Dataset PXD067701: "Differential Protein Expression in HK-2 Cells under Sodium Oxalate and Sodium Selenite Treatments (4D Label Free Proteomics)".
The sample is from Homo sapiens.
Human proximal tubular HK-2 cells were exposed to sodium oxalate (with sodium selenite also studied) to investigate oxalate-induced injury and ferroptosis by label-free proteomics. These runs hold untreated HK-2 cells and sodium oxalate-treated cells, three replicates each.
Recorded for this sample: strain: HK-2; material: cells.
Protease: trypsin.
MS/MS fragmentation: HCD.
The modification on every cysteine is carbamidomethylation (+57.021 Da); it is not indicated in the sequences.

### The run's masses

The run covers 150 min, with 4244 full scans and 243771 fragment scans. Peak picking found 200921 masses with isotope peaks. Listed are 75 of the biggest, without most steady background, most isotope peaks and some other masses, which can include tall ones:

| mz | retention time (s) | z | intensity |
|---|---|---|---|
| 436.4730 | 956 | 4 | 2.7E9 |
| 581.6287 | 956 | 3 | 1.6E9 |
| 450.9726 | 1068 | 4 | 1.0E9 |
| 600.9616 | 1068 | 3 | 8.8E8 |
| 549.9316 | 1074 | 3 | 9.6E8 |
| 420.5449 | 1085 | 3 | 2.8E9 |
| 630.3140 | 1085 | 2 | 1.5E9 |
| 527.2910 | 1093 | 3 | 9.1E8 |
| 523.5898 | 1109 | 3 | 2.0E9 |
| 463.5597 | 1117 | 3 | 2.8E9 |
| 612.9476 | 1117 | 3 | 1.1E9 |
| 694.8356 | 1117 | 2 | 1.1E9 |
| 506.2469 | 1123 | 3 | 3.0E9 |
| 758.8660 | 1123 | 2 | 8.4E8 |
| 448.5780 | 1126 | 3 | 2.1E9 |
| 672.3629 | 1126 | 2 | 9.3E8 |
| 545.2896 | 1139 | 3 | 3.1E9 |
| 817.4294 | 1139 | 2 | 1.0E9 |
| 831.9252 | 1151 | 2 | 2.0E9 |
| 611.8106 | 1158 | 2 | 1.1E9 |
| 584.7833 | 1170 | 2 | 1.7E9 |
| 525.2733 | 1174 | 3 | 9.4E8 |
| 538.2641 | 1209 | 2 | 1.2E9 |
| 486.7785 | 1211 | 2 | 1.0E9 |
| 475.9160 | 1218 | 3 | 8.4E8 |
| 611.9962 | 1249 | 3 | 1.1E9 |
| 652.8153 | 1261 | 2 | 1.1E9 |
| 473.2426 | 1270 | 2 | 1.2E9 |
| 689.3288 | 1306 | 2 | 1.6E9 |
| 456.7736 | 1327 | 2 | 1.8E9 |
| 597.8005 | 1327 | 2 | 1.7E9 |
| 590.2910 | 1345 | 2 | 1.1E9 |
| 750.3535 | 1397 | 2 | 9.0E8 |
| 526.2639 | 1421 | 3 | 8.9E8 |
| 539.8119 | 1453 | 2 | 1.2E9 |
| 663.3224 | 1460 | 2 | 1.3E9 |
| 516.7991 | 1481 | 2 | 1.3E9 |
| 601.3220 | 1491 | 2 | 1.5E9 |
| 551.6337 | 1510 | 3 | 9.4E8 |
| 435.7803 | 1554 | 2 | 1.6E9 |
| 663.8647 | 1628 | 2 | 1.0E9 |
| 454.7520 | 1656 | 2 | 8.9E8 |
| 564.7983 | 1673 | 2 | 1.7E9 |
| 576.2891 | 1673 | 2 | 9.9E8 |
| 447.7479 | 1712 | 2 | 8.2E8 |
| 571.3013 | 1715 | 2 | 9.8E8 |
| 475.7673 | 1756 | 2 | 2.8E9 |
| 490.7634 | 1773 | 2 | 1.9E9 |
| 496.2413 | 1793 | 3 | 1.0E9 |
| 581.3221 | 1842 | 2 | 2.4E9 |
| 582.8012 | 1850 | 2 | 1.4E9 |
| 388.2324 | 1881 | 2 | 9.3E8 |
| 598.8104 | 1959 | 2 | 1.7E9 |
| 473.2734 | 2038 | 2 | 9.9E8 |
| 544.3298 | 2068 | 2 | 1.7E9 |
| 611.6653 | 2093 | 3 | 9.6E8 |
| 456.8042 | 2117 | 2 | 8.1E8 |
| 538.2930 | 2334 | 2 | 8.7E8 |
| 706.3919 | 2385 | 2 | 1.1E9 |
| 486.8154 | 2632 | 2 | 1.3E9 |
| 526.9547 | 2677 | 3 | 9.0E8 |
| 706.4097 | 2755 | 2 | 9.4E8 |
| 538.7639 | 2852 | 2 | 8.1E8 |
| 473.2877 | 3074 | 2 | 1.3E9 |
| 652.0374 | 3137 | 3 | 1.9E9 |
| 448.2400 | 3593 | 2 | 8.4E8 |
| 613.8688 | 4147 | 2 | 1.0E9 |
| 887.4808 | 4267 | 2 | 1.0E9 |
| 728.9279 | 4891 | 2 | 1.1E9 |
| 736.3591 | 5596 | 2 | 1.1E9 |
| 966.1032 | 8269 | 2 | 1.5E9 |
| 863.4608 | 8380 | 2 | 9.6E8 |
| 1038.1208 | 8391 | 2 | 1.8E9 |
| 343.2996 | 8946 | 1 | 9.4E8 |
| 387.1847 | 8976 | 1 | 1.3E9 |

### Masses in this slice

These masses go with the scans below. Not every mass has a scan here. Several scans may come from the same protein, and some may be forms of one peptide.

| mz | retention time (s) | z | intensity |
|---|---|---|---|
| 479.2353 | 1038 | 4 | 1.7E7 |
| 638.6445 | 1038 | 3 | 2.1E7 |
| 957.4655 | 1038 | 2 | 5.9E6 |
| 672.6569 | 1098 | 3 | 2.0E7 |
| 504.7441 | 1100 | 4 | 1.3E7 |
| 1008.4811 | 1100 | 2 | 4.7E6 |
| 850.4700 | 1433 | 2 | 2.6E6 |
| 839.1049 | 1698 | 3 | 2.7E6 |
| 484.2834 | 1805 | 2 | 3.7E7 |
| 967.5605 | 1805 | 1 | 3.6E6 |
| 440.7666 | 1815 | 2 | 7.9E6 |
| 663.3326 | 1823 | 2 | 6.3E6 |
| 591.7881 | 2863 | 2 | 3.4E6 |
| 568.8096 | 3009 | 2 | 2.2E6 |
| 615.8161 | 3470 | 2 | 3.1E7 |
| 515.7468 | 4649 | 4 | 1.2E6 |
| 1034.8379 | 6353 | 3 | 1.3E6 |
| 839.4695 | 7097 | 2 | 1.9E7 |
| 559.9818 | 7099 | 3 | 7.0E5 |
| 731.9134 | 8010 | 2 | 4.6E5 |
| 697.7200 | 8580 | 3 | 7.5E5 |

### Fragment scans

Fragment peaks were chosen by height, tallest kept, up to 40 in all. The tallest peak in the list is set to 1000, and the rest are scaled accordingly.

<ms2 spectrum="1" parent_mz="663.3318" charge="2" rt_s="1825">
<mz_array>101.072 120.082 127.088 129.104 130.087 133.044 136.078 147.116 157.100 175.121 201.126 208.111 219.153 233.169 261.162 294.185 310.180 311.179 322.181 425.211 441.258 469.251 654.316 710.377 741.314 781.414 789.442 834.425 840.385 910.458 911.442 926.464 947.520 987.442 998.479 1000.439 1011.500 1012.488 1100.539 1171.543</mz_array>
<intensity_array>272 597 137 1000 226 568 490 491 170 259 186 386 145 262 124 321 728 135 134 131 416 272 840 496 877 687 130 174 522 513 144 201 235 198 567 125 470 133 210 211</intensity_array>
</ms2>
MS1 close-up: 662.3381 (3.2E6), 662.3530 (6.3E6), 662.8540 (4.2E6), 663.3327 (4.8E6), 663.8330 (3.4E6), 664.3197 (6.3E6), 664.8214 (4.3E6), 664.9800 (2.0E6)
Peptide matches:
1) QPLFVSGGDDYK 99%
From: Coatomer subunit alpha (COPA, P53621)
Peaks accounted for: a1 (101.072), imm. F (120.082), y1-H2O (129.104), y1-NH3 (130.087), imm. Y (136.078), y1 (147.116), b2-H2O (208.111), internal-LF-CO (233.169), internal-LF (261.162), y2 (310.180), b3-NH3 (322.181), y3 (425.211), b4-NH3 (469.251), y7 (741.314), y8 (840.385), b10-H2O (998.479), y10 (1100.539)

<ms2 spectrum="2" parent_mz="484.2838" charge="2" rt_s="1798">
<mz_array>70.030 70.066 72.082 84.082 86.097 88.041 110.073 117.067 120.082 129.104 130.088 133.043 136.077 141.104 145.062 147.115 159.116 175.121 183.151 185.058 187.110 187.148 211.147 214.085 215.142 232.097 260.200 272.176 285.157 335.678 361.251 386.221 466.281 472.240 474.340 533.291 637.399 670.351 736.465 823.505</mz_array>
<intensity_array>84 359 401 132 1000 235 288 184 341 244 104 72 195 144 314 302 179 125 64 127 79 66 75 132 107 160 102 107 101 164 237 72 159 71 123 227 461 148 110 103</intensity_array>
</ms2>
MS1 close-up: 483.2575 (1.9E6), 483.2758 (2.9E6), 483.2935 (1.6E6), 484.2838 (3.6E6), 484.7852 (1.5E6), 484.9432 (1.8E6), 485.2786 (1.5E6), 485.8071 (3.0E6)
Peptide matches:
1) SGSVYITLK 99%
From: Signal recognition particle 14 kDa protein (SRP14, P37108)
Peaks accounted for: imm. V (72.082), imm. K-NH3 (84.082), imm. L/I (86.097), a2 (117.067), y1-H2O (129.104), y1-NH3 (130.088), imm. Y (136.077), b2 (145.062), y1 (147.115), internal-SV-CO (159.116), internal-SV (187.110), internal-IT-CO (187.148), b3-H2O (214.085), internal-IT (215.142), b3 (232.097), y2 (260.200), y3 (361.251), y4 (474.340), y5 (637.399), y6 (736.465), y7 (823.505)

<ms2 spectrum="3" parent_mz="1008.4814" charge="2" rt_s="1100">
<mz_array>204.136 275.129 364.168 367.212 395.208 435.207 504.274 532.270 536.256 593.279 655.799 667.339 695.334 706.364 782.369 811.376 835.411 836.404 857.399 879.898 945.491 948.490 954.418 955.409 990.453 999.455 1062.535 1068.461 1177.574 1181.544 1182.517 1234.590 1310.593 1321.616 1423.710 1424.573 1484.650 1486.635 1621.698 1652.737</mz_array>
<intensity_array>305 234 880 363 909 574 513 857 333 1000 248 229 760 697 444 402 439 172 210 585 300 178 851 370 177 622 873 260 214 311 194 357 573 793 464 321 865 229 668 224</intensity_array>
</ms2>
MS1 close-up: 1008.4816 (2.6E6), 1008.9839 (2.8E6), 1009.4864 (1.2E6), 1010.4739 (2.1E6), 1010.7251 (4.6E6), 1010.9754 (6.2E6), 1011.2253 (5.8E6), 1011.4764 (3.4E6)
Peptide matches:
1) TGVHHYSGN(deam)NIELGTACGK 98%
From: Large ribosomal subunit protein eL30 (RPL30, P62888)
Peaks accounted for: y2 (204.136), internal-HH (275.129), y3 (364.168), a4 (367.212), b4 (395.208), y4 (435.207), a5 (504.274), b5 (532.270), y5 (536.256), y6 (593.279), b12++ (655.799), a6 (667.339), b6 (695.334), y7 (706.364), b7 (782.369), y15++ (811.376), y8 (835.411), y16++ (879.898), y9 (948.490), b9 (954.418), y10 (1062.535), b10 (1068.461), y11 (1177.574), b11 (1181.544), y12 (1234.590), b12 (1310.593), y13 (1321.616)

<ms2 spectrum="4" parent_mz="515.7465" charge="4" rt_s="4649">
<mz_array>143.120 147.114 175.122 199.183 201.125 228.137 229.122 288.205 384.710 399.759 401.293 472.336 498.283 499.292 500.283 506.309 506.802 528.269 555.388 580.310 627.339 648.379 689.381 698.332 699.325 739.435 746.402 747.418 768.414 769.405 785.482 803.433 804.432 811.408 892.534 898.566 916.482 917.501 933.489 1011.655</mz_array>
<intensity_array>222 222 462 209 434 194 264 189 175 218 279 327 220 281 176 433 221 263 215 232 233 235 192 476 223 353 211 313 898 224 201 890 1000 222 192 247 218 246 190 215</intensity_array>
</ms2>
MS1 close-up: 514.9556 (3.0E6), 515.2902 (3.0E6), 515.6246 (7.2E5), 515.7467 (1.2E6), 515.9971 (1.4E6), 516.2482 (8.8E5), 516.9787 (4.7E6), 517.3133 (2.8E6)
Peptide matches:
1) GHLGDQDFFTMIGMEHPK 60%
From: Xyloside xylosyltransferase 1 (XXYLT1, Q8NBI6), if the peptide is right
Peaks accounted for: y1 (147.114), y6 (698.332), y7 (811.408)

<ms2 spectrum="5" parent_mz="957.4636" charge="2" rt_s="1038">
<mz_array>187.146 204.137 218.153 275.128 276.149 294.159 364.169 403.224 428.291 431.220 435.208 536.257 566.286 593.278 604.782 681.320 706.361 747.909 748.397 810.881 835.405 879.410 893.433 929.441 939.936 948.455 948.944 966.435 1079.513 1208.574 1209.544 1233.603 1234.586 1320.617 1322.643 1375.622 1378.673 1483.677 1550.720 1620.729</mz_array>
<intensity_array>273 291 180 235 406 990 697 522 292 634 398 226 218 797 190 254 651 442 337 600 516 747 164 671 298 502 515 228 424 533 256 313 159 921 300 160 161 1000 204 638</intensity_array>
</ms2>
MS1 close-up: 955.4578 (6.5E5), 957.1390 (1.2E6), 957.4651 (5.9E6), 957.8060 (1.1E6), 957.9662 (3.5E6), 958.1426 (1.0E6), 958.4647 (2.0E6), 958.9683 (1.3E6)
Against scan 3, this peptide measures about 102.04 Da lighter. Recurring here: that scan's y2, y3, y4, y5, y6, y7 and y8. Moved by the same mass, divided by the ion's charge: scan 3's b10 to 966.435 (b9 here), b11 to 1079.513 (b10 here), b12 to 1208.574 (b11 here), b12++ to 604.782 (b11++ here).
Peptide matches:
1) GVHHYSGNNIELGTACGK 99%
From: Large ribosomal subunit protein eL30 (RPL30, P62888)
Peaks accounted for: y2 (204.137), internal-HH (275.128), b3-H2O (276.149), b3 (294.159), y3 (364.169), a4 (403.224), b4 (431.220), y4 (435.208), y5 (536.257), y6 (593.278), b11++ (604.782), b6 (681.320), y7 (706.361), y15++ (810.881), y8 (835.405), y16++ (879.410), parent-H2O++ (948.455), parent-NH3++ (948.944), b9 (966.435), b10 (1079.513), b11 (1208.574), y12 (1233.603), y13 (1320.617), b13 (1378.673), y14 (1483.677)

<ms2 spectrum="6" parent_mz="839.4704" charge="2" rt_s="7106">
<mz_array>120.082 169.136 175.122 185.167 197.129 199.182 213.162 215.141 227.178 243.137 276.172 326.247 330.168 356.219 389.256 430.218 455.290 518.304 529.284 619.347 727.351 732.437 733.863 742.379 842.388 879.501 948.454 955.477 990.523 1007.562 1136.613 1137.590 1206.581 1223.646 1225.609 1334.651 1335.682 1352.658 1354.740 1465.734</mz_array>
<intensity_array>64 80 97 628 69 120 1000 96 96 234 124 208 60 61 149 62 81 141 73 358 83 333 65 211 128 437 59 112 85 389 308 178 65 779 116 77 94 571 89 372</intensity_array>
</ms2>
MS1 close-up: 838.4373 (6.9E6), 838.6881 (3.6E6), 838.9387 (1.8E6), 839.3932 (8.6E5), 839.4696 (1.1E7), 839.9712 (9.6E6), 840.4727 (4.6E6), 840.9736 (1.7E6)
Peptide matches:
1) VLLESEQFLTELTR 99%
From: Signal recognition particle 14 kDa protein (SRP14, P37108)
Peaks accounted for: imm. F (120.082), y1 (175.122), a2 (185.167), internal-LT-H2O (197.129), internal-LL-CO (199.182), b2 (213.162), internal-LT (215.141), internal-LL (227.178), internal-LE (243.137), y2 (276.172), b3 (326.247), internal-LES (330.168), internal-LLE (356.219), y3 (389.256), b4 (455.290), y4 (518.304), y5 (619.347), y6 (732.437), y7 (879.501), y8-NH3 (990.523), y8 (1007.562), y9 (1136.613), y10 (1223.646), y11-H2O (1334.651), y11-NH3 (1335.682), y11 (1352.658)

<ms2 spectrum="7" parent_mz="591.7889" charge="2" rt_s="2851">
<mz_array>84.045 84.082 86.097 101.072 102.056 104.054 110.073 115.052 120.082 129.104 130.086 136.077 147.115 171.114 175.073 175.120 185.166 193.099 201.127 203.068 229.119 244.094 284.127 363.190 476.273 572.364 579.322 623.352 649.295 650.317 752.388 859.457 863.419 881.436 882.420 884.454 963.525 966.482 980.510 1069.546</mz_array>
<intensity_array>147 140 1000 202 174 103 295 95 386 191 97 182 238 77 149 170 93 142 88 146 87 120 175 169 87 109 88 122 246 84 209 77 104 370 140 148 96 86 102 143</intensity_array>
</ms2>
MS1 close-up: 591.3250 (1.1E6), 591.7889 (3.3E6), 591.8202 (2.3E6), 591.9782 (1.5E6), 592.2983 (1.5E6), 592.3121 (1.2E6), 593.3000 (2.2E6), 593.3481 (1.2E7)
Peptide matches:
1) DSVEEFLSEK 99%
From: Selenoprotein F (SELENOF, O60613)
Peaks accounted for: imm. E-H2O (84.045), imm. K-NH3 (84.082), imm. L/I (86.097), imm. E (102.056), imm. F (120.082), y1-H2O (129.104), y1-NH3 (130.086), y1 (147.115), a2 (175.073), internal-LS (201.127), b2 (203.068), internal-VE (229.119), b3-H2O (284.127), y3 (363.190), y4 (476.273), y5 (623.352), y6 (752.388), y7-H2O (863.419), y7 (881.436), y8 (980.510)

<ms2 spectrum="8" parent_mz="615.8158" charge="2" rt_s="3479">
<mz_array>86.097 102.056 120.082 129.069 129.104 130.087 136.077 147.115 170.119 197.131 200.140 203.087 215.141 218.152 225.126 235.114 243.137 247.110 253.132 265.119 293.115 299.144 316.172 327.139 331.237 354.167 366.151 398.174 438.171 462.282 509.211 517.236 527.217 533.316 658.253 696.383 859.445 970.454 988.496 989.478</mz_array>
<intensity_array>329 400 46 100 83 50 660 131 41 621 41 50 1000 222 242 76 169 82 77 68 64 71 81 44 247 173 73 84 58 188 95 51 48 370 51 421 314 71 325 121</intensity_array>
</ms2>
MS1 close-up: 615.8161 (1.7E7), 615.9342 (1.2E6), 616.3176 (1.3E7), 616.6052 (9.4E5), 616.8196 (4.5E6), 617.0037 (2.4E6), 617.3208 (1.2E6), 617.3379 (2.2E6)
Peptide matches:
1) EIEYYAMLAK 99%
From: Large ribosomal subunit protein eL30 (RPL30, P62888)
Peaks accounted for: imm. L/I (86.097), a1 (102.056), y1-H2O (129.104), y1-NH3 (130.087), imm. Y (136.077), y1 (147.115), y2-H2O (200.140), internal-AM (203.087), a2 (215.141), y2 (218.152), b2-H2O (225.126), b2 (243.137), internal-EY (293.115), internal-YY-CO (299.144), internal-AML (316.172), internal-YY (327.139), y3 (331.237), b3-H2O (354.167), internal-YAM (366.151), internal-YYA (398.174), y4 (462.282), b4-H2O (517.236), internal-EYYA (527.217), y5 (533.316), y6 (696.383), y7 (859.445), y8 (988.496)

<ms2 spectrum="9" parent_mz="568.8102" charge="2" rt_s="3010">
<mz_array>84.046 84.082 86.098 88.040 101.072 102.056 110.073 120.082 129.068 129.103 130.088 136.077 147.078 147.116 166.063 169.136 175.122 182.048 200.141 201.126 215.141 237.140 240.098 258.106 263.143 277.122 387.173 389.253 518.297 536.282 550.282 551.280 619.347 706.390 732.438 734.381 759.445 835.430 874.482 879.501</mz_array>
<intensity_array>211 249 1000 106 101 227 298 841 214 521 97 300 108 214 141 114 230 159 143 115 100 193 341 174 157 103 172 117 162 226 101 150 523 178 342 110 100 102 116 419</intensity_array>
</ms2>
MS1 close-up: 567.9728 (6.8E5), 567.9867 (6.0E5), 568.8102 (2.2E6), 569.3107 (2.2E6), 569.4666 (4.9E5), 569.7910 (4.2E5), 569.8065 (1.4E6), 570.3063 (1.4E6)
Compared with scan 6, the neutral mass is about 541.32 Da lighter. The peaks in common include that scan's y1, y3, y4, y5, y6 and y7.
Peptide matches:
1) EQFLTELTR 99%
From: Signal recognition particle 14 kDa protein (SRP14, P37108)
Peaks accounted for: imm. E-H2O (84.046), imm. L/I (86.098), imm. Q (101.072), a1 (102.056), imm. F (120.082), y1 (175.122), internal-LT (215.141), b2-H2O (240.098), b2 (258.106), b3-H2O (387.173), y3 (389.253), y4 (518.297), y5 (619.347), y6 (732.438), y7 (879.501)

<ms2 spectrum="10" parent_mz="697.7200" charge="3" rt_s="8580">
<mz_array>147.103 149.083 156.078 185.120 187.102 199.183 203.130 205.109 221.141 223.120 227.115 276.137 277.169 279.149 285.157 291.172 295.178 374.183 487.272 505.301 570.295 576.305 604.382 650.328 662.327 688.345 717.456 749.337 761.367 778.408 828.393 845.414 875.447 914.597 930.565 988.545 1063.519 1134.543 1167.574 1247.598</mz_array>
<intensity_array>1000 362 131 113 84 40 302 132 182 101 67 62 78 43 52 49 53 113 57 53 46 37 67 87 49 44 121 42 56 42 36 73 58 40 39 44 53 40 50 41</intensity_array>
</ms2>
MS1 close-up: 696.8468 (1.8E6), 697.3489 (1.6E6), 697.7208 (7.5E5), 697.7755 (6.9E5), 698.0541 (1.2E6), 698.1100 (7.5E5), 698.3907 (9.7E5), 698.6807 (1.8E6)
Peptide matches:
1) FQQMDVLEGLNVLVTISGK 90%
From: Mitogen-activated protein kinase kinase kinase kinase 4 (MAP4K4, O95819) (or a close relative)
Peaks accounted for: b2 (276.137), y5 (505.301), y7 (717.456), b6 (749.337), y9 (930.565)

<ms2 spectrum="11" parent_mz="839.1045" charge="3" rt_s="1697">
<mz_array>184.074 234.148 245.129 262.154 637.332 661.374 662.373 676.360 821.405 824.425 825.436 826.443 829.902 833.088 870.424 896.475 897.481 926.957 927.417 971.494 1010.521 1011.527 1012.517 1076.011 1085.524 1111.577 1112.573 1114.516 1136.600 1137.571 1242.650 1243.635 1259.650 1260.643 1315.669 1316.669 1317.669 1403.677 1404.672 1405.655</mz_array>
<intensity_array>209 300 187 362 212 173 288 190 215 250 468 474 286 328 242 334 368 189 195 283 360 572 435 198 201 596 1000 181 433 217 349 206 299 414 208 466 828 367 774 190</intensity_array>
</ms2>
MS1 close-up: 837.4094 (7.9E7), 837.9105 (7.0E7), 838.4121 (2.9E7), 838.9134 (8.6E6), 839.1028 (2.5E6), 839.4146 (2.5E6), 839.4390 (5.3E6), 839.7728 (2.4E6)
Peptide matches:
1) RLEWVASISSGGSTYYPDSVKGR 60%
Peaks accounted for: y6 (661.374), b7-NH3 (825.436), b7-NH3 iso1 (826.443), parent-H2O+++ (833.088), b16-H2O++ (870.424), b10-H2O (1111.577), b10-NH3 (1112.573), y21-H2O++ (1114.516), b12 (1243.635)

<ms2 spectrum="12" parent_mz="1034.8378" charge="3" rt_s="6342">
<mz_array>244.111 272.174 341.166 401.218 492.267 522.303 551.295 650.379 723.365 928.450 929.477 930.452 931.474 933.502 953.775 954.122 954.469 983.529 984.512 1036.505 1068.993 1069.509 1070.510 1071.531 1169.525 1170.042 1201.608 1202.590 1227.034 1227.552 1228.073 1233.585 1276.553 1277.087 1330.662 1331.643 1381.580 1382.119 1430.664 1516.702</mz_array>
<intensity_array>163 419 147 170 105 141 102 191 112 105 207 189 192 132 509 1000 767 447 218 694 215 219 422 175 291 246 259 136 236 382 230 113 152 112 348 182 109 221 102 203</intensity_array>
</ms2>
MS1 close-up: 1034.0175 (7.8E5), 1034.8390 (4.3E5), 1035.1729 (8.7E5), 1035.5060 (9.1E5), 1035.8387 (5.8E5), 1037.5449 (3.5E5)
Peptide matches:
1) WGPPLVDGGSPISCYSVEMSPIEKDEPR 90%
From: Fibronectin type-III domain-containing protein 3A (FNDC3A, Q9Y2H6)
Peaks accounted for: b2 (244.111), y2 (272.174), b3 (341.166), y3 (401.218), y8++ (492.267), b5 (551.295), b6 (650.379), y8 (983.529), y18++ (1068.993), y21++ (1169.525), y10 (1201.608), y22++ (1227.034), y11 (1330.662), y13 (1516.702)

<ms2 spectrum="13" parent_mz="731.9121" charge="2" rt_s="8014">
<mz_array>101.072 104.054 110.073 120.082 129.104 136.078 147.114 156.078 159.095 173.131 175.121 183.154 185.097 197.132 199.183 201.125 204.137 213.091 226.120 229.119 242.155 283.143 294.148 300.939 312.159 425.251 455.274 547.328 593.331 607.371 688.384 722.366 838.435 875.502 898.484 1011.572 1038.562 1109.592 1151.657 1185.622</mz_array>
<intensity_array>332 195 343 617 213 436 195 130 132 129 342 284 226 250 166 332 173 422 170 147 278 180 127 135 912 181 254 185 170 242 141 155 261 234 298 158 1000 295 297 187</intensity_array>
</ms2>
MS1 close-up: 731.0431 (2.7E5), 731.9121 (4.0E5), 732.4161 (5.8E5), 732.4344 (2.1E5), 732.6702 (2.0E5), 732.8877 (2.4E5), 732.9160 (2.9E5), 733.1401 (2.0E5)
Peptide matches:
1) DPVIYSLQVMLGK 99%
From: Fibronectin type-III domain-containing protein 3A (FNDC3A, Q9Y2H6)
Peaks accounted for: imm. Q (101.072), imm. M (104.054), y1-H2O (129.104), imm. Y (136.078), y1 (147.114), internal-SL-CO (173.131), a2 (185.097), internal-SL (201.125), y2 (204.137), b2 (213.091), b3-H2O (294.148), b3 (312.159), y5 (547.328), y8 (875.502), b8-H2O (898.484), y9 (1038.562), y10 (1151.657)

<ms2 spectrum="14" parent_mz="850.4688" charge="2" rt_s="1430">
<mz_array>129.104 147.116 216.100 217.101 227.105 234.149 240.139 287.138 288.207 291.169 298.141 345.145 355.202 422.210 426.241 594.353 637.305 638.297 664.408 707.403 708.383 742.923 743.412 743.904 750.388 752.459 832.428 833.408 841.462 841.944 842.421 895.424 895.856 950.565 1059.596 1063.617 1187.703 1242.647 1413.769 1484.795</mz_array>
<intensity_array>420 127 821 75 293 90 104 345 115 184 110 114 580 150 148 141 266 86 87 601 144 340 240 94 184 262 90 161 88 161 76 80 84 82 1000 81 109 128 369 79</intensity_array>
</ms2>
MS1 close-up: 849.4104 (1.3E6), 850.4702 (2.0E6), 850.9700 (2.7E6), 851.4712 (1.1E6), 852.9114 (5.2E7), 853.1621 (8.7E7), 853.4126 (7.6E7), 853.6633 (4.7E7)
Peptide matches:
1) SQAPEKPLVISQMGSK 99%
From: RNA exonuclease 4 (REXO4, Q9GZR2)
Peaks accounted for: y1-H2O (129.104), y1 (147.116), b2 (216.100), b2 iso1 (217.101), internal-PE (227.105), y2 (234.149), b3 (287.138), y3 (291.169), internal-APE (298.141), internal-PEK (355.202), y4 (422.210), b8++ (426.241), y11++ (594.353), y6 (637.305), internal-PEKPLV (664.408), y13++ (707.403), y14++ (742.923), y7 (750.388), y8-NH3 (832.428), parent-H2O++ (841.462), parent-NH3++ (841.944), y10 (1059.596), b10 (1063.617), y11 (1187.703), y13 (1413.769), y14 (1484.795)

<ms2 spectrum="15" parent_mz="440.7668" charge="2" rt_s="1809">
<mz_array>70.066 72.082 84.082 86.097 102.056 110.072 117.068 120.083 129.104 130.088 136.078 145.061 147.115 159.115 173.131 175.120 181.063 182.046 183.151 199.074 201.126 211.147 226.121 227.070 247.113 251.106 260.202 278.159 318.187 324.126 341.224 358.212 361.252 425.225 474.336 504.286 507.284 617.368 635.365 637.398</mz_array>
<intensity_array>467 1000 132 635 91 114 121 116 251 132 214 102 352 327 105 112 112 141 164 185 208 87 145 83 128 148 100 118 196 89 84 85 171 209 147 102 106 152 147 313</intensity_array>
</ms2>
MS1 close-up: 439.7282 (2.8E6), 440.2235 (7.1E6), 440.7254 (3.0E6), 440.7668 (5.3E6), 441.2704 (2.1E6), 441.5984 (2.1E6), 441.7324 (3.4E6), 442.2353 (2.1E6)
Relative to scan 2, the neutral mass is about 87.03 Da lighter. The peaks in common include that scan's y1, y2, y3, y4 and y5. Moved by the same mass: scan 2's b3 to 145.061 (b2 here).
Peptide matches:
1) GSVYITLK 99%
From: Signal recognition particle 14 kDa protein (SRP14, P37108)
Peaks accounted for: imm. V (72.082), imm. K-NH3 (84.082), imm. L/I (86.097), a2 (117.068), y1-H2O (129.104), y1-NH3 (130.088), imm. Y (136.078), b2 (145.061), y1 (147.115), b3-H2O (226.121), y2 (260.202), y3 (361.252), y4 (474.336), y5 (637.398)

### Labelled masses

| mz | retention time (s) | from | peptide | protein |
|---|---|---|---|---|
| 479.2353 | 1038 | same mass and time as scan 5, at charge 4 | GVHHYSGNNIELGTACGK | RPL30 |
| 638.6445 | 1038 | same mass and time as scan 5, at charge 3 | GVHHYSGNNIELGTACGK | RPL30 |
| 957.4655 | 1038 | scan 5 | GVHHYSGNNIELGTACGK | RPL30 |
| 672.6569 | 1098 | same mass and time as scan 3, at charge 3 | TGVHHYSGN(deam)NIELGTACGK | RPL30 |
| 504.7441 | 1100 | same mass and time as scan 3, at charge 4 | TGVHHYSGN(deam)NIELGTACGK | RPL30 |
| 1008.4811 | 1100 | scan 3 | TGVHHYSGN(deam)NIELGTACGK | RPL30 |
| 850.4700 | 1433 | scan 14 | SQAPEKPLVISQMGSK | REXO4 |
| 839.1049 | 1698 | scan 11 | RLEWVASISSGGSTYYPDSVKGR (uncertain) | - |
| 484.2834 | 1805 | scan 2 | SGSVYITLK | SRP14 |
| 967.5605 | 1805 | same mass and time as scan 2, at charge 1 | SGSVYITLK | SRP14 |
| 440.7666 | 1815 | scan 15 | GSVYITLK | SRP14 |
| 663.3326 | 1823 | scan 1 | QPLFVSGGDDYK | COPA |
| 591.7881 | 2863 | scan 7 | DSVEEFLSEK | SELENOF |
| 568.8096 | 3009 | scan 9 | EQFLTELTR | SRP14 |
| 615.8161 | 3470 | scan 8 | EIEYYAMLAK | RPL30 |
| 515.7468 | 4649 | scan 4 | GHLGDQDFFTMIGMEHPK (uncertain) | XXYLT1, if the peptide is right |
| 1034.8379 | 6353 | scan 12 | WGPPLVDGGSPISCYSVEMSPIEKDEPR | FNDC3A |
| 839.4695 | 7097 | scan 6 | VLLESEQFLTELTR | SRP14 |
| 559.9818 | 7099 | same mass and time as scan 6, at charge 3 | VLLESEQFLTELTR | SRP14 |
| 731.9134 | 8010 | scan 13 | DPVIYSLQVMLGK | FNDC3A |
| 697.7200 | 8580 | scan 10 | FQQMDVLEGLNVLVTISGK | MAP4K4 (or a close relative) |

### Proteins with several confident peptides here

- Scans 2, 6, 9 and 15: 4 peptides of Signal recognition particle 14 kDa protein (SRP14, P37108). These scans cover residues 2-15 and 23-31 of its 136 residues.
- Scans 3, 5 and 8: 3 peptides of Large ribosomal subunit protein eL30 (RPL30, P62888). These scans cover residues 59-87 of its 115 residues.
- Scans 12 and 13: 2 peptides of Fibronectin type-III domain-containing protein 3A (FNDC3A, Q9Y2H6). These scans cover residues 683-710 and 1076-1088 of its 1198 residues.